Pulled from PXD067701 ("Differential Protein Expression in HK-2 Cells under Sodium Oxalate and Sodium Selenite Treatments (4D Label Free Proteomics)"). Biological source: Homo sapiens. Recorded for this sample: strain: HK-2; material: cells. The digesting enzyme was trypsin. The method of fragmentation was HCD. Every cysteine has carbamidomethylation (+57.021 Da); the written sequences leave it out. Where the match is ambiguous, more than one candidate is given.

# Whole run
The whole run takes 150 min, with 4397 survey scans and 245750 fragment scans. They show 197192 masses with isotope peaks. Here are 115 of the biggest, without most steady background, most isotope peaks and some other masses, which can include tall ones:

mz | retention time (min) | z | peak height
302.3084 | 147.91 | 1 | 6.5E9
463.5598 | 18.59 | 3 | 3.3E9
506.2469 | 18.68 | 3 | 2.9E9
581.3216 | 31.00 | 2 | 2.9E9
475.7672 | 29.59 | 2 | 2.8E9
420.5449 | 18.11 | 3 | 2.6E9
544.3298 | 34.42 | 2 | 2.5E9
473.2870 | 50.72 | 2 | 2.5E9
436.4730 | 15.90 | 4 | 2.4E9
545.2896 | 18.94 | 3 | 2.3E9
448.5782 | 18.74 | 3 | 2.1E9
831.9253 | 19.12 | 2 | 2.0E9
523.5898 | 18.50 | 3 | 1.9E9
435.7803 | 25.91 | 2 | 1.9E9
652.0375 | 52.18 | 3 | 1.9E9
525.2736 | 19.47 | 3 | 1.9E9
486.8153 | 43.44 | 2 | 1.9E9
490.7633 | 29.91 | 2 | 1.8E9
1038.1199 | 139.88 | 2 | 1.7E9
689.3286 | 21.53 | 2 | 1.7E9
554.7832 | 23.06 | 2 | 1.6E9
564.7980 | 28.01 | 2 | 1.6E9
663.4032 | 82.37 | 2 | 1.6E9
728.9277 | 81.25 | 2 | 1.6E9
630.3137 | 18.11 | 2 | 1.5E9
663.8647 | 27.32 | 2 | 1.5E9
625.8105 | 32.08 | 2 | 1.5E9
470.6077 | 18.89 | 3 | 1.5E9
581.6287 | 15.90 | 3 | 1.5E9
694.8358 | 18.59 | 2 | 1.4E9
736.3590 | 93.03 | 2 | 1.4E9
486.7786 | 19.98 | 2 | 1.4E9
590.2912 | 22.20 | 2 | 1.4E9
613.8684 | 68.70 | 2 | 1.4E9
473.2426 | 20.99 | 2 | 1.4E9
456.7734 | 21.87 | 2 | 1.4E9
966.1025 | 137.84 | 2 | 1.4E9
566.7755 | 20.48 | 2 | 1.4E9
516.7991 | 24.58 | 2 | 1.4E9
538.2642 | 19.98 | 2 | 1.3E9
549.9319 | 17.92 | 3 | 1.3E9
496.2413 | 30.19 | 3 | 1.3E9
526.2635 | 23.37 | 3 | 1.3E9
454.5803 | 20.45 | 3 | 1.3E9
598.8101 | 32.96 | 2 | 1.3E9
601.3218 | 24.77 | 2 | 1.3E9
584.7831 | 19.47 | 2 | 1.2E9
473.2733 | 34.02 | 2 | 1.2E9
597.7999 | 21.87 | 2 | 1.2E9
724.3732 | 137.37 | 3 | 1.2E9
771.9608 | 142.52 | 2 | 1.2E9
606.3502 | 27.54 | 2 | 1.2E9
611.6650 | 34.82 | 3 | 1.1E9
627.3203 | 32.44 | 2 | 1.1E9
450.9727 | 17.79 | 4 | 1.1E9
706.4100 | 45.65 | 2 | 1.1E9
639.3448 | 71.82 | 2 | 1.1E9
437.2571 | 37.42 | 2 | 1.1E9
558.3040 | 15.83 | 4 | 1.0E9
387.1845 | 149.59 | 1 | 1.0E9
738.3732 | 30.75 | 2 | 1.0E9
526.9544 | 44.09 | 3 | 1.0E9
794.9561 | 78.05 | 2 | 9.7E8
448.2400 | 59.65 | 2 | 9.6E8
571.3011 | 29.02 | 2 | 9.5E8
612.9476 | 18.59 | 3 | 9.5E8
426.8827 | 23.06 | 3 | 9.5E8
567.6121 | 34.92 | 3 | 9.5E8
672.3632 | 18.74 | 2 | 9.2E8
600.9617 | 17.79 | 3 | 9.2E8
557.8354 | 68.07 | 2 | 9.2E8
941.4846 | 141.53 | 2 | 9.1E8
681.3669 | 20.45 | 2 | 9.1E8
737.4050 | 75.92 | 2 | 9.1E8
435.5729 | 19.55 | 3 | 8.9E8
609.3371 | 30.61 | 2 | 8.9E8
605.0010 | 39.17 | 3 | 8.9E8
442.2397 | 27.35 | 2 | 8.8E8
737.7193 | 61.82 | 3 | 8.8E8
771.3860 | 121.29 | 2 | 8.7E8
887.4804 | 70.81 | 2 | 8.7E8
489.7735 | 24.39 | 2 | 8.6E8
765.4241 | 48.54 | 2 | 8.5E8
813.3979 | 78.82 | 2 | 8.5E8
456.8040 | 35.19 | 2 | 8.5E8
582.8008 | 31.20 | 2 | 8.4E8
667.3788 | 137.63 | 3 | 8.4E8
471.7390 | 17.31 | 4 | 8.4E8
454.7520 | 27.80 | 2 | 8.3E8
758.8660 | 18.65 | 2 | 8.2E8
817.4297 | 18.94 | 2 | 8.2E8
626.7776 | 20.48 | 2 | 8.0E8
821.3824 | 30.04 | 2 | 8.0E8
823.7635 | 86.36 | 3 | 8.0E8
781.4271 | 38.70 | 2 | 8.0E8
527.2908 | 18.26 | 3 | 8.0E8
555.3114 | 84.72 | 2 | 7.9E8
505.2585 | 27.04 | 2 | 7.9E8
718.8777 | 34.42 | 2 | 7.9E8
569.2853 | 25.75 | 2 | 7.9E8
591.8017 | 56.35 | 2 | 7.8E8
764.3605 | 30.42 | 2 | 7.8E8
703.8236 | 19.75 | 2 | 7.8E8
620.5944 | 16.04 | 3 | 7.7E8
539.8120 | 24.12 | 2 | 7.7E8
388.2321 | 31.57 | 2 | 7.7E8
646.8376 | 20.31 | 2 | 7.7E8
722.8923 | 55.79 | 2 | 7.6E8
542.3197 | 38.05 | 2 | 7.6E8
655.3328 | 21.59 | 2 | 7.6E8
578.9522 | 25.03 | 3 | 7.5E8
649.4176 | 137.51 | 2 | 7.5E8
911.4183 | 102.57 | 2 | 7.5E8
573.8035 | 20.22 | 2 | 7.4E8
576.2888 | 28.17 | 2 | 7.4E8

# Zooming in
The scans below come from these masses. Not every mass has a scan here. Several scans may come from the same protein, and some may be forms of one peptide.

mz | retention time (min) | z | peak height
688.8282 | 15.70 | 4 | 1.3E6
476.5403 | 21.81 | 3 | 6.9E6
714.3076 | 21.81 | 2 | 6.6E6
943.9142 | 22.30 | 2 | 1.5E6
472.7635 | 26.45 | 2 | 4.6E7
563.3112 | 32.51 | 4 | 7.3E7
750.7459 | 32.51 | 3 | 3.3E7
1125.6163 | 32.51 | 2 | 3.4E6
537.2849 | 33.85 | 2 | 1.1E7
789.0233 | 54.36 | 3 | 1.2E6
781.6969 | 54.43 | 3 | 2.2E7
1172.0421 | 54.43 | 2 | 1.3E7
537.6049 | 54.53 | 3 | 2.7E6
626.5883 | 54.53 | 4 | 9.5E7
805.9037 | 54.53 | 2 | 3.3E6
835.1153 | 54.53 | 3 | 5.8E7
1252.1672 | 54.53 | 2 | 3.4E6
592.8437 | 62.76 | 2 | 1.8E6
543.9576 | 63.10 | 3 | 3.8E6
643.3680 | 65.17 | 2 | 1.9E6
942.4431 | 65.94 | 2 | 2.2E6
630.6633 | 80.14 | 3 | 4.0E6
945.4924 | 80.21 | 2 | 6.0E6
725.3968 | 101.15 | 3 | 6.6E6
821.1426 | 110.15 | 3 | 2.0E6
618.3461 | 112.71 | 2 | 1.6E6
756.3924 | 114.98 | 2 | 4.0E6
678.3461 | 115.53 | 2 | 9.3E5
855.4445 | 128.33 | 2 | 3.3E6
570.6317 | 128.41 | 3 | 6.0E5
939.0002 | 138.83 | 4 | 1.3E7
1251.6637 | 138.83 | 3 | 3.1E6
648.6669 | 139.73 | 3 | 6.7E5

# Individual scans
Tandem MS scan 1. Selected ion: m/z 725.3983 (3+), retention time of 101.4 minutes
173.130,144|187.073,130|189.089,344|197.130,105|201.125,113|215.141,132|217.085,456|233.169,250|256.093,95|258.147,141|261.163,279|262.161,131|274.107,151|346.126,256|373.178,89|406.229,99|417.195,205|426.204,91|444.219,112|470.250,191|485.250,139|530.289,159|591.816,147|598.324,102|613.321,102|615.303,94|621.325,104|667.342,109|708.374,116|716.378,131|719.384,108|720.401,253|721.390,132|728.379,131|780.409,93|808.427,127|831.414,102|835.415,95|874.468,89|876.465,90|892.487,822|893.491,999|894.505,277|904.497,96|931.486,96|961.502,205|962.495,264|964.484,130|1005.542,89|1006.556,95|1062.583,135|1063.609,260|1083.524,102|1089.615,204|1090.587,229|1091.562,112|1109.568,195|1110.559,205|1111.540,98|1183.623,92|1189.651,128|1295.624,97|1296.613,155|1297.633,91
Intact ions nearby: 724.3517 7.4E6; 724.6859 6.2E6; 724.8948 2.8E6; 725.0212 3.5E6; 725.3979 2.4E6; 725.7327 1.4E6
Assignments: 173.130 a2, 201.125 b2, 258.147 y2-18, 591.816 y10(2+), 719.384 precursor-18(3+), 720.401 y6, 808.427 b7, 931.486 y8-17, 1005.542 b18-18(2+), 1089.615 b10
Putative peptide: VTIHLEDLAPHLDPLAYEK - high, 90%

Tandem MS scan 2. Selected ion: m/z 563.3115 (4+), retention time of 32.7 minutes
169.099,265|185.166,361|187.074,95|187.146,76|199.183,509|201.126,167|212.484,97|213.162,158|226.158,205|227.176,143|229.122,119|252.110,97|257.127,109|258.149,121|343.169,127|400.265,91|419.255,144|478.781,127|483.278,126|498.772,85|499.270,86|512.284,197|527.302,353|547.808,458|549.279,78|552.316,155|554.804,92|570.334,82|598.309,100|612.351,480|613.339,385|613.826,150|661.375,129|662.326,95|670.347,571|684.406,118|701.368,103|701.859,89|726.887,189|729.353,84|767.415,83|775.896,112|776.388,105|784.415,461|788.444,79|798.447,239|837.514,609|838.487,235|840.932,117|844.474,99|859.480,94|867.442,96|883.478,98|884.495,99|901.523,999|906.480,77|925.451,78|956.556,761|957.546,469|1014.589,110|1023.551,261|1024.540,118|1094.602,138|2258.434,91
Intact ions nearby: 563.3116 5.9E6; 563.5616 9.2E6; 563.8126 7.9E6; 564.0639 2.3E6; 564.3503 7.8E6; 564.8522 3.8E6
Assignments: 185.166 a2, 213.162 b2, 226.158 y2-18, 257.127 int(AGQ), 258.149 y4(2+), 400.265 y3, 419.255 y7(2+), 512.284 y9(2+), 547.808 y10(2+), 552.316 b6-18, 570.334 b6, 612.351 y5, 670.347 y12(2+), 726.887 y13(2+), 775.896 y14-17(2+), 784.415 y14(2+), 798.447 b8, 837.514 y7, 840.932 y15(2+), 1023.551 y9, 1094.602 y10
Putative peptide: VLAGQTLDINMAGEPKPDRPK - very high, 99%

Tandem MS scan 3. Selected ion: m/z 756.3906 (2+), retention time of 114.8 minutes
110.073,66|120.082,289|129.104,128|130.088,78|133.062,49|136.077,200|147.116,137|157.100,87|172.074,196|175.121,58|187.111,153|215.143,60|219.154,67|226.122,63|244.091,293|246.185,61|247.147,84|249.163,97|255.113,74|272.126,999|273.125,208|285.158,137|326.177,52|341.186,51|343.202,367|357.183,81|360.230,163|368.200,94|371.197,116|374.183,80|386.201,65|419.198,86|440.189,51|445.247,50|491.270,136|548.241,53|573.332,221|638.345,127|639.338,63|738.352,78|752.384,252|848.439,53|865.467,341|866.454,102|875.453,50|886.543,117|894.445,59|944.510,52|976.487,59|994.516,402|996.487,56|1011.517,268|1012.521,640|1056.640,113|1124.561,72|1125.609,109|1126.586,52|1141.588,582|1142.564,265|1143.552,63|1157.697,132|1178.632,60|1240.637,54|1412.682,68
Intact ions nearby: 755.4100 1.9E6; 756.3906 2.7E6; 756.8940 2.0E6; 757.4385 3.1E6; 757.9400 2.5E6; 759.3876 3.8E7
Assignments: 120.082 immonium F, 129.104 a2, 130.088 y1-17, 147.116 y1, 157.100 b2, 219.154 int(VF-28), 246.185 y2, 247.147 int(VF), 272.126 b3, 343.202 y3-17, 357.183 int(ELN), 360.230 y3, 371.197 b4, 419.198 int(GDVF), 491.270 y4, 638.345 y5, 752.384 y6, 848.439 y7-17, 865.467 y7, 976.487 y8-18, 994.516 y8, 1124.561 y9-17, 1141.588 y9, 1240.637 y10, 1412.682 y12
Putative peptide: VGDVFELNFMNVK - very high, 99%

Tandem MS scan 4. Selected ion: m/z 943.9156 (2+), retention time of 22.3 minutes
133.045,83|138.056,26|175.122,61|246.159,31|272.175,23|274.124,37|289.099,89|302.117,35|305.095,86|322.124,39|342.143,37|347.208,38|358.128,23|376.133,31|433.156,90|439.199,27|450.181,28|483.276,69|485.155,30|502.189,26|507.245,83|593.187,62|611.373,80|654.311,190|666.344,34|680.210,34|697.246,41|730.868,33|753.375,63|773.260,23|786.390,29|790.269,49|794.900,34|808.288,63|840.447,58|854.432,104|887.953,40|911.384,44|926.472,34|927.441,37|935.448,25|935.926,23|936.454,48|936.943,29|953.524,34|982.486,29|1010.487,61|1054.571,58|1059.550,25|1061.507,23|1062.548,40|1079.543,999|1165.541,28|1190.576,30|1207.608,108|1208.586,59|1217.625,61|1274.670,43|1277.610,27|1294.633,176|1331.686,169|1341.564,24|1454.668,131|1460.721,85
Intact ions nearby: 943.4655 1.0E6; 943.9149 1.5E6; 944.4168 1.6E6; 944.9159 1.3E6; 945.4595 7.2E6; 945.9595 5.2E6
Assignments: 133.045 immonium C(cam), 175.122 y1, 246.159 y2, 289.099 int(CQ), 305.095 b3, 347.208 y3, 376.133 int(QCS), 433.156 b4, 507.245 y4, 593.187 b5, 654.311 y5, 753.375 y6, 790.269 b7-18, 808.288 b7, 854.432 y7, 982.486 y8, 1079.543 y9, 1190.576 y10-17, 1207.608 y10, 1277.610 y11-17, 1294.633 y11, 1454.668 y12
Putative peptide: SGCQCSQPQTVFCTAR - very high, 99%

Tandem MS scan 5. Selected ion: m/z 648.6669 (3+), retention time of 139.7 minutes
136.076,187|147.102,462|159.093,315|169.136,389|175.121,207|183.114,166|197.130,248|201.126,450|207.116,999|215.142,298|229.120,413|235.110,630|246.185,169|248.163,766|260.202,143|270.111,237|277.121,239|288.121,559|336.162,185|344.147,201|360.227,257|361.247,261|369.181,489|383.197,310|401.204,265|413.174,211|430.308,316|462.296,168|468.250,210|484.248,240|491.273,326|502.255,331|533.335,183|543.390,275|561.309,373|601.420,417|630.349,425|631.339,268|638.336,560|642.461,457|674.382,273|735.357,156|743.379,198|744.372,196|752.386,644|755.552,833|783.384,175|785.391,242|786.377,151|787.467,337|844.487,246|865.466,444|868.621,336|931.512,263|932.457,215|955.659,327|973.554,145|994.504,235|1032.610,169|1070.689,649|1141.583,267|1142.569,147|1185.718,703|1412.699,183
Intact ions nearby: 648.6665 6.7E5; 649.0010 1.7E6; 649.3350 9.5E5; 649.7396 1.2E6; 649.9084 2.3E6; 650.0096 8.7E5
Compared with scan 3, the neutral mass is about 432.21 Da heavier. Recurring here: scan 3's y3, y4, y5, y6, y7, y8, y9 and y12.
Assignments: 207.116 a2, 235.110 b2, 246.185 y2, 336.162 b3, 360.227 y3, 369.181 int(PVGD), 468.250 int(PVGDV), 491.273 y4, 638.336 y5, 735.357 y6-17, 752.386 y6, 785.391 b8-18, 865.466 y7, 932.457 b9-18, 994.504 y8, 1141.583 y9, 1412.699 y12
Putative peptide: SFTPVGDVFELNFMNVK - very high, 99%

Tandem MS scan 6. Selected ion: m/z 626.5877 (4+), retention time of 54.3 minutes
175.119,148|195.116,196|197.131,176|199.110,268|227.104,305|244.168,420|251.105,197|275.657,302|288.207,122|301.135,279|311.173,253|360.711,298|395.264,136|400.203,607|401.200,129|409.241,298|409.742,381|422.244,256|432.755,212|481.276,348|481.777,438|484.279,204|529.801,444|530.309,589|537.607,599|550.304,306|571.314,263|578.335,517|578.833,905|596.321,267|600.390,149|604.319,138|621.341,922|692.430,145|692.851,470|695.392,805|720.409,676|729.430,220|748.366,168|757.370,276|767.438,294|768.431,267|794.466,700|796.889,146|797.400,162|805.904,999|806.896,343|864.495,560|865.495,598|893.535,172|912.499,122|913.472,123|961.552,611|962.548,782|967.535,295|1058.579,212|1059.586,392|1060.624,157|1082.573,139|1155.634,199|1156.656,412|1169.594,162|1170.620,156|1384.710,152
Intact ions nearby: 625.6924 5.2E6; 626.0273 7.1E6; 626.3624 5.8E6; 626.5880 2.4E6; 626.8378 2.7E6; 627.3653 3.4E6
Assignments: 175.119 y1, 288.207 y2, 301.135 b2, 400.203 b3, 484.279 y8(2+), 537.607 y15(3+), 596.321 b5, 600.390 y5, 692.851 y13(2+), 695.392 b6, 729.430 y6, 748.366 y14-18(2+), 757.370 y14(2+), 794.466 b7, 796.889 y15-18(2+), 797.400 y15-17(2+), 805.904 y15(2+), 893.535 b8, 967.535 y8, 1082.573 y9, 1169.594 y10, 1170.620 y22(2+), 1384.710 y13
Putative peptide: YHVPVVVVPEGSASDTHEQAILR - very high, 99%
Looks chimeric with: PAGPVQAVPPPPPVPTEPK (3+), giving 244.168 y2, 422.244 b5, 550.304 b6, 571.314 y5, 621.341 b7, 720.409 b8, 767.438 y7, 864.495 y8, 961.552 y9

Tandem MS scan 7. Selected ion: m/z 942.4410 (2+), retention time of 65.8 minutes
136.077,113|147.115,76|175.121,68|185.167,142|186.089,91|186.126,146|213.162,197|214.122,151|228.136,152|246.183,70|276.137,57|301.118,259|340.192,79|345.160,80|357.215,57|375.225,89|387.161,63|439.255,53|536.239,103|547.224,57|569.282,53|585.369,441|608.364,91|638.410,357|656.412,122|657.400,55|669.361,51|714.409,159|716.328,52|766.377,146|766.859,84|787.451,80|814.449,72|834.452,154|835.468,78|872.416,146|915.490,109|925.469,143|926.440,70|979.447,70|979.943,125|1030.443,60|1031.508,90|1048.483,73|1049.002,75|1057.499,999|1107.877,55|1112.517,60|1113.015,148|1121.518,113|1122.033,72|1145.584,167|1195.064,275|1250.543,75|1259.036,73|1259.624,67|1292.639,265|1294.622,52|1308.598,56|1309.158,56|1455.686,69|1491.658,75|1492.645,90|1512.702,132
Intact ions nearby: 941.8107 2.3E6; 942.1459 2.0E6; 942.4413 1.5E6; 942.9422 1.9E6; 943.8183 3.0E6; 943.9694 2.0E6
Assignments: 136.077 immonium Y, 147.115 y1, 186.089 b2, 246.183 y2, 301.118 b3, 340.192 int(PIE), 357.215 y3-18, 375.225 y3, 585.369 y5, 656.412 y6, 787.451 y7, 1031.508 y9, 1145.584 y10, 1292.639 y11, 1455.686 y12, 1491.658 b14-18, 1492.645 b14-17, 1512.702 y13
Putative peptide: ANDAGYFNDEMAPIEVK - very high, 99%

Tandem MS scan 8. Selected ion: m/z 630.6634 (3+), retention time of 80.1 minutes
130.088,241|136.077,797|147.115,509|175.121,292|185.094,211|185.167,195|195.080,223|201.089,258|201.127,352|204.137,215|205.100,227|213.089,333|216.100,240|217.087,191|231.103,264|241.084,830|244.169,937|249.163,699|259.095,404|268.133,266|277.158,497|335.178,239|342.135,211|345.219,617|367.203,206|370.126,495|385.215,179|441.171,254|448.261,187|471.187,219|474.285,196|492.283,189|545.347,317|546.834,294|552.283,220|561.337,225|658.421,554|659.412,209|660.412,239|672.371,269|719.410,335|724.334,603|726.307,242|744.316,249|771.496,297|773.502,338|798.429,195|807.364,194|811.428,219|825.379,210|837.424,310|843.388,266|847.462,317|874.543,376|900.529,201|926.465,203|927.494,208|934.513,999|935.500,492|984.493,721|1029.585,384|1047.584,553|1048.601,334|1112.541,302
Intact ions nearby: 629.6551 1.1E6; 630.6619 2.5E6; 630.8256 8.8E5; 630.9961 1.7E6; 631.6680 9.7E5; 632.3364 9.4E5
Assignments: 130.088 y1-17, 147.115 y1, 231.103 a2, 241.084 b2-18, 244.169 y2, 259.095 b2, 345.219 y3, 370.126 b3-18, 385.215 int(PSTV), 441.171 b4-18, 474.285 y4-18, 492.283 y4, 719.410 y6, 726.307 b7-18, 744.316 b7, 825.379 b8-18, 843.388 b8, 847.462 y7, 934.513 y8, 1029.585 y9-18, 1047.584 y9
Putative peptide: EEEAPSTVLSQNLFTPK - very high, 99%

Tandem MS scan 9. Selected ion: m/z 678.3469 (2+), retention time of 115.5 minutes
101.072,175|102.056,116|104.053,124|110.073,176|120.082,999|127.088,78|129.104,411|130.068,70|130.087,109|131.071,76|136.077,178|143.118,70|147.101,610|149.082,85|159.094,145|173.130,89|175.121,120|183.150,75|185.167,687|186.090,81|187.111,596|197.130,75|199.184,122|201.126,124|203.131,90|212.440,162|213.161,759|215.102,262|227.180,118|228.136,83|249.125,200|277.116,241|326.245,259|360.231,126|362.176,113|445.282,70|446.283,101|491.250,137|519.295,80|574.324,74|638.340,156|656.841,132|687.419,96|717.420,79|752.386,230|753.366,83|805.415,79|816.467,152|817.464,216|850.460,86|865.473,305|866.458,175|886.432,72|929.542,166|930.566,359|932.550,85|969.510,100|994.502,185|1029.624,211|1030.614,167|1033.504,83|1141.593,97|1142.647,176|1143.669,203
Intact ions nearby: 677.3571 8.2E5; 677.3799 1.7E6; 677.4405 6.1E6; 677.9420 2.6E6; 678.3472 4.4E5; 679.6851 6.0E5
Against scan 3, the neutral mass is about 156.09 Da lighter. Shared peaks include scan 3's y3, y5, y6, y7, y8 and y9. Shifted by that mass: scan 3's b4 to 215.102 (b2 here).
Assignments: 102.056 immonium E, 104.053 immonium M, 120.082 immonium F, 129.104 y1-18, 130.087 y1-17, 187.111 a2, 215.102 b2, 360.231 y3, 362.176 b3, 638.340 y5, 752.386 y6, 865.473 y7, 994.502 y8, 1141.593 y9
Putative peptide: DVFELNFMNVK - very high, 99%

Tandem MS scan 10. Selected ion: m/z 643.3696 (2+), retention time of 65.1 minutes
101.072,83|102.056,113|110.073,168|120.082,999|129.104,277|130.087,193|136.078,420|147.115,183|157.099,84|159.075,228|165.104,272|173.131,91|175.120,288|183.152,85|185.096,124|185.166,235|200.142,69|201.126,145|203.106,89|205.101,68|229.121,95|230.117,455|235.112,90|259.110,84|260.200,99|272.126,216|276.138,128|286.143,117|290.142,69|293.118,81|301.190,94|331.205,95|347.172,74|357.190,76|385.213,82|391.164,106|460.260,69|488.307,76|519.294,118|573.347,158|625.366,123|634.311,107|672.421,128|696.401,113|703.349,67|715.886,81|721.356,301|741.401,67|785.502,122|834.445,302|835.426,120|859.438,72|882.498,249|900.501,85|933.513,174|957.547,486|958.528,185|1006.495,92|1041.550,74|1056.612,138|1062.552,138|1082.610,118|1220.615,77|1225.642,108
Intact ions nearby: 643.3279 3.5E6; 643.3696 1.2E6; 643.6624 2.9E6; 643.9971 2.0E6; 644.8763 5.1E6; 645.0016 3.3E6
Assignments: 159.075 b2, 175.120 y1, 230.117 b3, 272.126 int(VGD), 286.143 int(GDL), 290.142 y2, 347.172 y3, 385.213 int(VGDL), 460.260 y4, 573.347 y5, 672.421 y6, 785.502 y7, 882.498 y8-18, 900.501 y8, 957.547 y9, 1056.612 y10
Putative peptide: TGAVGDLVIIGDR - very high, 99%

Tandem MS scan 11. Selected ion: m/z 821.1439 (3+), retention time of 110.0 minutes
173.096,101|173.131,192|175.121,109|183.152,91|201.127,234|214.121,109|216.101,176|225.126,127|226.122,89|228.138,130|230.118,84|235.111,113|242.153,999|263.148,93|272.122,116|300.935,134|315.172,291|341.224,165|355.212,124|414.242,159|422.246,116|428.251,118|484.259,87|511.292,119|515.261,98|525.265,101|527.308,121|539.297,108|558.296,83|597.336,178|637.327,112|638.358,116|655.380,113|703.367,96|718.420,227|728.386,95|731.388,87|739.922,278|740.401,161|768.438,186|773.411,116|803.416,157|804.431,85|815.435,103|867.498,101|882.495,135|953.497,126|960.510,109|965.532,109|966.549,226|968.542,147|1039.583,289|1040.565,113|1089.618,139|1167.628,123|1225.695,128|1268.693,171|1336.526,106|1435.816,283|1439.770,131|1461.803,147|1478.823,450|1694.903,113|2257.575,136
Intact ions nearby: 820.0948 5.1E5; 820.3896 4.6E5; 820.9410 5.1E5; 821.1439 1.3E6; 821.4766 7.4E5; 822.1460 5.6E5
Assignments: 201.127 y2-17, 225.126 b2-17, 242.153 b2, 341.224 b3, 355.212 y3, 428.251 int(TNVL), 484.259 y4, 511.292 y9-18(2+), 597.336 y5, 638.358 b6-17, 655.380 b6, 739.922 y13(2+), 768.438 y6, 867.498 y7, 965.532 b9-18, 968.542 y8, 1039.583 y9, 1167.628 y10, 1268.693 y11, 1461.803 y13-17, 1478.823 y13
Putative peptide: LQVTNVLSQPLTQATVK[+43.0058]LEHAK - high, 90%

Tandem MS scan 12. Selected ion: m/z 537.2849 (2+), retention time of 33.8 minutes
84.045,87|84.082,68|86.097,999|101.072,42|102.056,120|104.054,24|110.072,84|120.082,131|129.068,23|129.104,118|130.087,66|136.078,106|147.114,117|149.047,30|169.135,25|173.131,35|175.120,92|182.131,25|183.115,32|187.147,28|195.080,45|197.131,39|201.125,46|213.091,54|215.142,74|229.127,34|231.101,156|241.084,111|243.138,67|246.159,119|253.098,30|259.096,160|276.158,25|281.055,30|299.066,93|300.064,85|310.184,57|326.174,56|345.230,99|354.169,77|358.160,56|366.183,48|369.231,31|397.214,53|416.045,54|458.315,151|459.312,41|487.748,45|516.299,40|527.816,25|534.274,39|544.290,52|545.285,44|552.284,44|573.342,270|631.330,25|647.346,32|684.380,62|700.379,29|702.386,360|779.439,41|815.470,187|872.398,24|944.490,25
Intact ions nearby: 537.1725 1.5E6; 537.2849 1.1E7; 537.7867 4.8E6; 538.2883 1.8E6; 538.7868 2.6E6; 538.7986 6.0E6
Assignments: 84.045 immonium E-18, 86.097 immonium L/I, 102.056 a1, 175.120 y1, 215.142 int(EI-28), 231.101 a2, 241.084 b2-18, 243.138 int(EI), 246.159 y2, 259.096 b2, 345.230 y3, 354.169 b3-18, 458.315 y4, 573.342 y5, 684.380 y6-18, 702.386 y6, 815.470 y7
Putative peptide: EEIEDLVAR - very high, 99%

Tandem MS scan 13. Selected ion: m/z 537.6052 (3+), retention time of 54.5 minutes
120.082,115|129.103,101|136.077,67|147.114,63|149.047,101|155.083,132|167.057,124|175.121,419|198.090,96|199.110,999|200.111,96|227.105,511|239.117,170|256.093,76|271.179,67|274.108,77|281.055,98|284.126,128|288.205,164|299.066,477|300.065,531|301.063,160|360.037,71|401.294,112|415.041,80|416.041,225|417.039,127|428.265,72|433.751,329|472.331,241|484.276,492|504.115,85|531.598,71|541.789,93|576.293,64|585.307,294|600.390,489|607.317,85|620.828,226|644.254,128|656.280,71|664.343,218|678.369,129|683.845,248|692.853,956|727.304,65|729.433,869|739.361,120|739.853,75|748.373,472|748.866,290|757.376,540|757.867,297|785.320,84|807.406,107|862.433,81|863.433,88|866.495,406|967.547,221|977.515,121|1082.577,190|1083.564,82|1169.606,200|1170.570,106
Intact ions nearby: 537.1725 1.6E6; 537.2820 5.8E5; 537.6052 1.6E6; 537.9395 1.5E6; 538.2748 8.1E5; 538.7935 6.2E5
Against scan 6, the neutral mass is about 892.53 Da lighter. The two peak together, so the shorter may have broken off the longer in the ion source. Shared peaks include scan 6's y5, y6, y8, y8(2+), y9, y10, y13(2+) and y14(2+).
Assignments: 175.121 y1, 199.110 a2, 200.111 a2 isotope, 227.105 b2, 239.117 int(TH), 271.179 y2-17, 274.108 int(EGS), 284.126 b3, 288.205 y2, 401.294 y3, 433.751 y7(2+), 472.331 y4, 484.276 y8(2+), 531.598 precursor-18(3+), 541.789 y9(2+), 585.307 y10(2+), 600.390 y5, 620.828 y11(2+), 644.254 b7, 664.343 y12(2+), 683.845 y13-18(2+), 692.853 y13(2+), 727.304 b8-18, 729.433 y6, 748.373 y14-18(2+), 748.866 y14-17(2+), 757.376 y14(2+), 866.495 y7, 967.547 y8, 1082.577 y9, 1169.606 y10
Putative peptide: PEGSASDTHEQAILR - very high, 99%

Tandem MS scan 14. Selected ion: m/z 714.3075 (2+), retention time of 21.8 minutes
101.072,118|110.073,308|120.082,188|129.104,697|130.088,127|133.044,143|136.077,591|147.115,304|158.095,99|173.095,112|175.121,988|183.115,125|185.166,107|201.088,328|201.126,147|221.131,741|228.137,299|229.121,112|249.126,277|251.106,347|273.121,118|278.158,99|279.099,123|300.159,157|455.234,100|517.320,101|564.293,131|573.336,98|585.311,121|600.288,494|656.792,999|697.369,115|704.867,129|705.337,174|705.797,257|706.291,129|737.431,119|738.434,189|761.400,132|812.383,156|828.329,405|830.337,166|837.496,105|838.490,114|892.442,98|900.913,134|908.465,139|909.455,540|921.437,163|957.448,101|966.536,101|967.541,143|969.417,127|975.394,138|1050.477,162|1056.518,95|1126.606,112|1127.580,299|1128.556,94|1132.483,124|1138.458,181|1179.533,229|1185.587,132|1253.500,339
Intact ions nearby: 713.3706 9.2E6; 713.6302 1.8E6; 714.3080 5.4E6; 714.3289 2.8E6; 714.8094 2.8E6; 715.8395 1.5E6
Assignments: 120.082 immonium F, 136.077 immonium Y, 158.095 y1-17, 175.121 y1, 251.106 a2, 273.121 y2-17, 279.099 b2, 600.288 y4, 656.792 y9(2+), 705.797 precursor-17(2+), 828.329 b6, 830.337 y6, 969.417 y7-17, 975.394 b7, 1132.483 y8-17, 1138.458 b8, 1253.500 b9
Putative peptide: DYYRDDFYDR - very high, 99%

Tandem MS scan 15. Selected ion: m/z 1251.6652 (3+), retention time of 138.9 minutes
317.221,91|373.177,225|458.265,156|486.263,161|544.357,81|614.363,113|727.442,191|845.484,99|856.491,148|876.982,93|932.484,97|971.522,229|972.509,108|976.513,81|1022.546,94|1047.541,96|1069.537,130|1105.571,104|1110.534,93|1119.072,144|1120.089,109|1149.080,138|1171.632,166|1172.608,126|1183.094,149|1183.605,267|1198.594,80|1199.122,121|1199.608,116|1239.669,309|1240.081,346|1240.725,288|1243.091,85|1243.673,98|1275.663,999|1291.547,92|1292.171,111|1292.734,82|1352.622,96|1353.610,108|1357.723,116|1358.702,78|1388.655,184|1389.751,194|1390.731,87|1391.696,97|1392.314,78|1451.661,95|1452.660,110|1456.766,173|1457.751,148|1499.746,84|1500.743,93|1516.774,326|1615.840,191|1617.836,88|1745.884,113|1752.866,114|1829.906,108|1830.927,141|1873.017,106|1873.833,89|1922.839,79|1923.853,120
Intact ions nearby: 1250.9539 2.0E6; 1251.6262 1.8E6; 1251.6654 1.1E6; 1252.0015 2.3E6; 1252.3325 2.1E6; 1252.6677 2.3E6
Assignments: 317.221 y3, 373.177 b4, 458.265 a5, 486.263 b5, 727.442 b7, 845.484 y8, 856.491 b8, 932.484 y17-17(2+), 971.522 b9, 976.513 y9, 1047.541 y10, 1069.537 b19(2+), 1105.571 y20(2+), 1119.072 b20(2+), 1149.080 y21(2+), 1171.632 b11, 1183.094 b21(2+), 1183.605 b21(2+) isotope, 1239.669 b22(2+), 1275.663 y12, 1357.723 b12, 1391.696 y25(2+), 1456.766 b13, 1499.746 y14-17, 1500.743 y14-17 isotope, 1516.774 y14, 1615.840 y15, 1745.884 b32-17(2+)
Putative peptide: LGSDIKLEDSLWVSLTDQHVQLPMAMTAENLAVK - very high, 99%

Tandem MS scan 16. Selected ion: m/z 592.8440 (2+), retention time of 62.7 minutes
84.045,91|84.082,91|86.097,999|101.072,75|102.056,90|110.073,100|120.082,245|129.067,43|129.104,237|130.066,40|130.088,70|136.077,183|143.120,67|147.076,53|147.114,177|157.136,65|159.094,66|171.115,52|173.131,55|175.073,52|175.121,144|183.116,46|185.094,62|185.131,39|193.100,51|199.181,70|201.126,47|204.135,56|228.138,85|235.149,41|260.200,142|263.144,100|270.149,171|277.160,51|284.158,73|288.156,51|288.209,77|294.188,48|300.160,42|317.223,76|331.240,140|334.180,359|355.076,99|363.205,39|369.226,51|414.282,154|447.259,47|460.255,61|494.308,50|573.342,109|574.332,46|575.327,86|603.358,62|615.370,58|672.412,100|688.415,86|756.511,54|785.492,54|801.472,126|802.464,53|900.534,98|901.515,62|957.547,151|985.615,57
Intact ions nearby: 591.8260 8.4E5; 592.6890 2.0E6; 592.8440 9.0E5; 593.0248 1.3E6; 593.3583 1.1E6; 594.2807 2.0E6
Relative to scan 10, the neutral mass is about 101.05 Da lighter. Recurring here: that scan's y1, y4, y5, y6, y7 and y9. Shifted by that mass: that scan's b3 to 129.067 (b2 here).
Assignments: 86.097 immonium L/I, 101.072 a2, 129.067 b2, 175.121 y1, 228.138 b3, 460.255 y4, 573.342 y5, 672.412 y6, 785.492 y7, 900.534 y8, 957.547 y9
Putative peptide: GAVGDLVIIGDR - high, 95%

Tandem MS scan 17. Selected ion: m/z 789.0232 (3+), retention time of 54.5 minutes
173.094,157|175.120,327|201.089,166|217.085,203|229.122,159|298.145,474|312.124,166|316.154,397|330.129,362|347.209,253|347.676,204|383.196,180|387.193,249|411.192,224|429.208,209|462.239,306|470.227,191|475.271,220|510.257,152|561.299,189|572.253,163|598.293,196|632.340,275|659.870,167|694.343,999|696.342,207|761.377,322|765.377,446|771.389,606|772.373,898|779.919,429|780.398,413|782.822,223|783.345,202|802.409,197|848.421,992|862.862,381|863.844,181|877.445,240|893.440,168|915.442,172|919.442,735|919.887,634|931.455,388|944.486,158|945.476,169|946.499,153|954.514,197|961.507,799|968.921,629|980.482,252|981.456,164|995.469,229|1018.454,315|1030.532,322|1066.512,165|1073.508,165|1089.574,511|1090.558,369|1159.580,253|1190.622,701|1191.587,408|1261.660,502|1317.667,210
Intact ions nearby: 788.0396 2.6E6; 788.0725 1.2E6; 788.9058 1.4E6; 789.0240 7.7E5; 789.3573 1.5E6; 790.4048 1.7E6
Assignments: 173.094 a2, 175.120 y1, 201.089 b2, 312.124 b3-18, 330.129 b3, 347.676 y5(2+), 383.196 y6(2+), 411.192 b4-18, 429.208 b4, 510.257 b5-18, 694.343 y5, 765.377 y6, 782.822 y14(2+), 783.345 precursor-17(3+), 862.862 y15(2+), 893.440 y7, 915.442 b9, 968.921 y17(2+), 980.482 y8, 1018.454 y18(2+)
Putative peptide: EAEVVLCGGTESMSQAPYCVR + a sodium ion in place of a proton (+21.982 Da) (site open) - low, 40%

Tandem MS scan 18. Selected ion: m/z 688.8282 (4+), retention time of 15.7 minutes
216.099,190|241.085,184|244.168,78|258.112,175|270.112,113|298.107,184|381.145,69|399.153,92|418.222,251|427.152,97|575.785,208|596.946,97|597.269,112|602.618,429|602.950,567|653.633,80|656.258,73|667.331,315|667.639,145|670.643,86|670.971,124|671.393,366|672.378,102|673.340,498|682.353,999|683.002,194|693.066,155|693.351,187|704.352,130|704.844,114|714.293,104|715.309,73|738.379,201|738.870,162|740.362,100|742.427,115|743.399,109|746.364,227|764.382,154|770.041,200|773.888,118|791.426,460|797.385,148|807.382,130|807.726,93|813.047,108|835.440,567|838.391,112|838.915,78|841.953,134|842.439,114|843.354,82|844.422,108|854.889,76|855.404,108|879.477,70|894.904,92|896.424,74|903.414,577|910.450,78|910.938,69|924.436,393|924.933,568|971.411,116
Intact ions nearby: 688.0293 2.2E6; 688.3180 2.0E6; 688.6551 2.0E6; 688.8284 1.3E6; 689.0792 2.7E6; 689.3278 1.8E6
Assignments: 298.107 b3-18, 427.152 b4-18, 671.393 y6, 742.427 y7, 746.364 y21(3+), 770.041 y22(3+), 791.426 y15(2+), 813.047 y23(3+), 841.953 y16(2+), 879.477 y8
Putative peptide: EGEEACGEAHTPPAVHSNHAPVTQAR - high, 90%

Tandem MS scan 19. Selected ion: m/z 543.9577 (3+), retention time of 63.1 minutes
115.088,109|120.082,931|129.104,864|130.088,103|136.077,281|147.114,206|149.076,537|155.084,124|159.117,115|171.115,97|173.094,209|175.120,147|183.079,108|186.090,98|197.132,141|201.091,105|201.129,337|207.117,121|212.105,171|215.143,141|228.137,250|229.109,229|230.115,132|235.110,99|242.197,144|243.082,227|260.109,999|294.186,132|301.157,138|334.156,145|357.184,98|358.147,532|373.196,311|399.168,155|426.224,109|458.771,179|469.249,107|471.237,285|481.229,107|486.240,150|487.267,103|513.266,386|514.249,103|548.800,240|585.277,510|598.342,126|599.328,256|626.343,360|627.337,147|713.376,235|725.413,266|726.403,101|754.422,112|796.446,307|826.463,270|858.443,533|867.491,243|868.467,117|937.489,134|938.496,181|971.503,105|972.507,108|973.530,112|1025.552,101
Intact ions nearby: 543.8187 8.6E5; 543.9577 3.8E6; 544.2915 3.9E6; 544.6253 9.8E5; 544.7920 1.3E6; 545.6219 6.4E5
Assignments: 120.082 immonium F, 173.094 a2, 175.120 y1, 183.079 b2-18, 201.091 b2, 212.105 int(ASA-18), 230.115 int(ASA), 426.224 y3, 513.266 y4, 548.800 y11(2+), 598.342 y12(2+), 626.343 y5, 725.413 y6, 796.446 y7, 867.491 y8, 1025.552 y10
Putative peptide: EAFSVASAAAVLSHNR - very high, 99%

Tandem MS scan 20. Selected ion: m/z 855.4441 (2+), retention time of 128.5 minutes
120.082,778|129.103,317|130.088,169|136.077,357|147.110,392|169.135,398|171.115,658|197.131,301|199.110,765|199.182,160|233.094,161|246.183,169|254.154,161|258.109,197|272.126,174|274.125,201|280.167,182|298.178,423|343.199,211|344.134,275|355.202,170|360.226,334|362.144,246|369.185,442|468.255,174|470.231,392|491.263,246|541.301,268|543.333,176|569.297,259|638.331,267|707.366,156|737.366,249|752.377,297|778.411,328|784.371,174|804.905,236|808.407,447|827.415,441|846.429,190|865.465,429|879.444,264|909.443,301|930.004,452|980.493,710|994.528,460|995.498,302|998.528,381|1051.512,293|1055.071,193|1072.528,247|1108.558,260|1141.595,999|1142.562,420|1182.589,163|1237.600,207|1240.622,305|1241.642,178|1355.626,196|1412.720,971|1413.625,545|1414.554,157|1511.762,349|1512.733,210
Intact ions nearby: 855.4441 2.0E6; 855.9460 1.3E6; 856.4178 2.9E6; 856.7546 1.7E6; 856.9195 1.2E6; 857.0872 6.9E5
Compared with scan 3, this peptide measures about 198.11 Da heavier. Shared peaks include that scan's y2, y3, y4, y5, y6, y7 and y10. Moved by the same mass: scan 3's b2 to 355.202 (b4 here), b3 to 470.231 (b5 here), b4 to 569.297 (b6 here).
Assignments: 120.082 immonium F, 129.103 y1-18, 130.088 y1-17, 147.110 y1, 171.115 a2, 199.110 b2, 246.183 y2, 272.126 int(VGD), 280.167 b3-18, 298.178 b3, 343.199 y3-17, 355.202 b4, 360.226 y3, 470.231 b5, 491.263 y4, 541.301 a6, 569.297 b6, 638.331 y5, 752.377 y6, 804.905 y14(2+), 846.429 precursor-18(2+), 865.465 y7, 1072.528 b10, 1240.622 y10, 1511.762 y13
Putative peptide: TPVGDVFELNFMNVK - very high, 99%

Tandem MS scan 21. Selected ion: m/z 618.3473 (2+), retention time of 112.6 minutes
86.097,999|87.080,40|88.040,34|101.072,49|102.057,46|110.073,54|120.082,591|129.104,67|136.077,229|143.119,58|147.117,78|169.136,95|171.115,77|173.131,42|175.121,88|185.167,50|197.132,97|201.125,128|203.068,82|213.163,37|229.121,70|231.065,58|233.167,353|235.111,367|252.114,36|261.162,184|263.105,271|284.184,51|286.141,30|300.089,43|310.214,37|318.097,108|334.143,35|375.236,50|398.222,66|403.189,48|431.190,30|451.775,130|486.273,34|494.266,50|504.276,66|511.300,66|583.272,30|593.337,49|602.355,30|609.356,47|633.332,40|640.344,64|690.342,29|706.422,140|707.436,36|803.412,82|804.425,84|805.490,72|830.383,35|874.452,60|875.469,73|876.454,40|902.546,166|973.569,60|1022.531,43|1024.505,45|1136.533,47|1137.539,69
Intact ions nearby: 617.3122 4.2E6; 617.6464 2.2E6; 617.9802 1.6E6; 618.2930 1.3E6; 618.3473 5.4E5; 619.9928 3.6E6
Assignments: 86.097 immonium L/I, 88.040 a1, 102.057 immonium E, 120.082 immonium F, 129.104 y1-18, 147.117 y1, 169.136 int(PV-28), 185.167 int(VI-28), 197.132 int(PV), 201.125 int(VE-28), 213.163 int(VI), 229.121 int(VE), 235.111 a2, 263.105 b2, 310.214 int(PVI), 334.143 b3, 451.775 y8(2+), 494.266 y4, 593.337 y5, 706.422 y6, 805.490 y7, 902.546 y8
Putative peptide: DFAPVIVEAFK - very high, 99%

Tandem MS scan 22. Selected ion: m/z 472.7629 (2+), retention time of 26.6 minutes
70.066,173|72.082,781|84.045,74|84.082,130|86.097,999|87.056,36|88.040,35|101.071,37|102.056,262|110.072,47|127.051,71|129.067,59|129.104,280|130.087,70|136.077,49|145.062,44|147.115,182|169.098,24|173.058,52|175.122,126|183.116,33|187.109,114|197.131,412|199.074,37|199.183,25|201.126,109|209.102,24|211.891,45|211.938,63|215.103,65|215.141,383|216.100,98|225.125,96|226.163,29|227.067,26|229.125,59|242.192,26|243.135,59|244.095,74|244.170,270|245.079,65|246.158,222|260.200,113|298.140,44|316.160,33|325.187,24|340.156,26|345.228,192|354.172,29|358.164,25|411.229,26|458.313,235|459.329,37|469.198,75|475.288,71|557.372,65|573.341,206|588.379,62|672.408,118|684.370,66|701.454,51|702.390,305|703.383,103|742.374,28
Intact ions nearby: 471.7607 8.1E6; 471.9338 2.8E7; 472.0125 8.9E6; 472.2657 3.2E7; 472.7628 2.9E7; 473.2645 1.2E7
Against scan 12, the neutral mass is about 129.04 Da lighter. The peaks in common include scan 12's y1, y2, y3, y4, y5 and y6.
Assignments: 72.082 immonium V, 84.045 immonium E-18, 86.097 immonium L/I, 88.040 immonium D, 102.056 a1, 175.122 y1, 215.141 a2, 225.125 b2-18, 227.067 int(ED-18), 243.135 b2, 245.079 int(ED), 246.158 y2, 340.156 int(IED-18), 345.228 y3, 354.172 b3-18, 358.164 int(IED), 458.313 y4, 469.198 b4-18, 573.341 y5, 684.370 y6-18, 702.390 y6
Putative peptide: EIEDLVAR - very high, 99%

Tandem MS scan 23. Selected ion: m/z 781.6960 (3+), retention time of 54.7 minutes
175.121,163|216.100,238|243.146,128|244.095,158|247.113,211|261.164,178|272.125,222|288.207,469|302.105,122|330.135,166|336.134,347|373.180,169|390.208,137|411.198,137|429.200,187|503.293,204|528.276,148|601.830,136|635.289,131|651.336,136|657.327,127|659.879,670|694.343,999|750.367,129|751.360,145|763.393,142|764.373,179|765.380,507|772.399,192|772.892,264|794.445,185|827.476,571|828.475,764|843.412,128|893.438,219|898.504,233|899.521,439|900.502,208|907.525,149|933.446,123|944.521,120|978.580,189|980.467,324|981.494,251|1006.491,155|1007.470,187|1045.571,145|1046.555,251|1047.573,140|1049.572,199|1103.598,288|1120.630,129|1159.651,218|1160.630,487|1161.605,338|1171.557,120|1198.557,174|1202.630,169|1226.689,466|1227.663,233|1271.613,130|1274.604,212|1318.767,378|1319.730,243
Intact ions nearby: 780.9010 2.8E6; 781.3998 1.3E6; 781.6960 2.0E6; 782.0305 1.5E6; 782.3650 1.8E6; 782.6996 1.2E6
Assignments: 175.121 y1, 330.135 b3, 411.198 b4-18, 429.200 b4, 528.276 b5, 694.343 y5, 765.380 y6, 893.438 y7, 980.467 y8, 1007.470 y18(2+), 1198.557 y10
Putative peptide: EAEVVLCGGTESMSQAPYCVR - high, 90%

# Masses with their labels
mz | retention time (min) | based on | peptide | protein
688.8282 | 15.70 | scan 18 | EGEEACGEAHTPPAVHSNHAPVTQAR | VASN
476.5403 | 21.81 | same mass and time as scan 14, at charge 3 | DYYRDDFYDR | RALY
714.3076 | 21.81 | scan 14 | DYYRDDFYDR | RALY
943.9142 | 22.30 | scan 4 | SGCQCSQPQTVFCTAR | VASN
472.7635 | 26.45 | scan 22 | EIEDLVAR | RPN2
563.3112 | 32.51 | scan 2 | VLAGQTLDINMAGEPKPDRPK | RALY
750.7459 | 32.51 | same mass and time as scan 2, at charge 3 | VLAGQTLDINMAGEPKPDRPK | RALY
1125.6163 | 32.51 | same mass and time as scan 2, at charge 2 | VLAGQTLDINMAGEPKPDRPK | RALY
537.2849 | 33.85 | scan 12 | EEIEDLVAR | RPN2
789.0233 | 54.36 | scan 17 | EAEVVLCGGTESMSQAPYCVR plus a sodium ion in place of a proton (+21.982 Da), site not determined (only a guess) | ACAA2, if the peptide is right
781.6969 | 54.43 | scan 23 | EAEVVLCGGTESMSQAPYCVR | ACAA2
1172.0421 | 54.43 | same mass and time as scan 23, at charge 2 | EAEVVLCGGTESMSQAPYCVR | ACAA2
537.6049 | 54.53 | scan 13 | PEGSASDTHEQAILR | RPN2
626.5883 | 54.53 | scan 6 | YHVPVVVVPEGSASDTHEQAILR | RPN2
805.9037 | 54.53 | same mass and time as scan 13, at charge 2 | PEGSASDTHEQAILR | RPN2
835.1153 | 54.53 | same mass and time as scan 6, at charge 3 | YHVPVVVVPEGSASDTHEQAILR | RPN2
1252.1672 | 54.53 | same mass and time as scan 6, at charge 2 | YHVPVVVVPEGSASDTHEQAILR | RPN2
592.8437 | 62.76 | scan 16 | GAVGDLVIIGDR | AARS2
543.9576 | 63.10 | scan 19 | EAFSVASAAAVLSHNR | RPN2
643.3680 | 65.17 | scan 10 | TGAVGDLVIIGDR | AARS2
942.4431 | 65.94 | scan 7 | ANDAGYFNDEMAPIEVK | ACAA2
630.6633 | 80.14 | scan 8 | EEEAPSTVLSQNLFTPK | RPN2
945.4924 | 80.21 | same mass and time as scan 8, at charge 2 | EEEAPSTVLSQNLFTPK | RPN2
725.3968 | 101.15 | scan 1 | VTIHLEDLAPHLDPLAYEK | SYNE1
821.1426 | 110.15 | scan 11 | LQVTNVLSQPLTQATVK[+43.0058]LEHAK | RPN2
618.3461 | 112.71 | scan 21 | DFAPVIVEAFK | RPRD1A
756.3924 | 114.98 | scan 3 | VGDVFELNFMNVK | RPN2
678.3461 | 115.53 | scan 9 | DVFELNFMNVK | RPN2
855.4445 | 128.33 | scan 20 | TPVGDVFELNFMNVK | RPN2
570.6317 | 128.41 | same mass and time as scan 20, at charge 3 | TPVGDVFELNFMNVK | RPN2
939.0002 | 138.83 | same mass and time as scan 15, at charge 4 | LGSDIKLEDSLWVSLTDQHVQLPMAMTAENLAVK | ACAA2
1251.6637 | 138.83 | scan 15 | LGSDIKLEDSLWVSLTDQHVQLPMAMTAENLAVK | ACAA2
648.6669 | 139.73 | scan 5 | SFTPVGDVFELNFMNVK | RPN2

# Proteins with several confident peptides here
- Scans 2 and 14: 2 peptides of RNA-binding protein Raly (RALY, Q9UKM9). These scans cover residues 79-99 and 117-126 of its 306 residues.
- Scans 3, 5, 6, 8, 9, 11, 12, 13, 19, 20 and 22: 11 peptides of Dolichyl-diphosphooligosaccharide--protein glycosyltransferase subunit 2 (RPN2, P04844). These scans cover residues 182-190, 251-311, 324-340 and 507-523 of its 631 residues.
- Scans 4 and 18: 2 peptides of Vasorin (VASN, Q6EMK4). These scans cover residues 26-41 and 545-570 of its 673 residues.
- Scans 7, 15 and 23: 3 peptides of 3-ketoacyl-CoA thiolase, mitochondrial (ACAA2, P42765). These scans cover residues 110-130, 138-171 and 193-209 of its 397 residues. Scan 17 may belong here too.
- Scans 10 and 16: 2 peptides of Alanine--tRNA ligase, mitochondrial (AARS2, Q5JTZ9). These scans cover residues 757-769 of its 985 residues.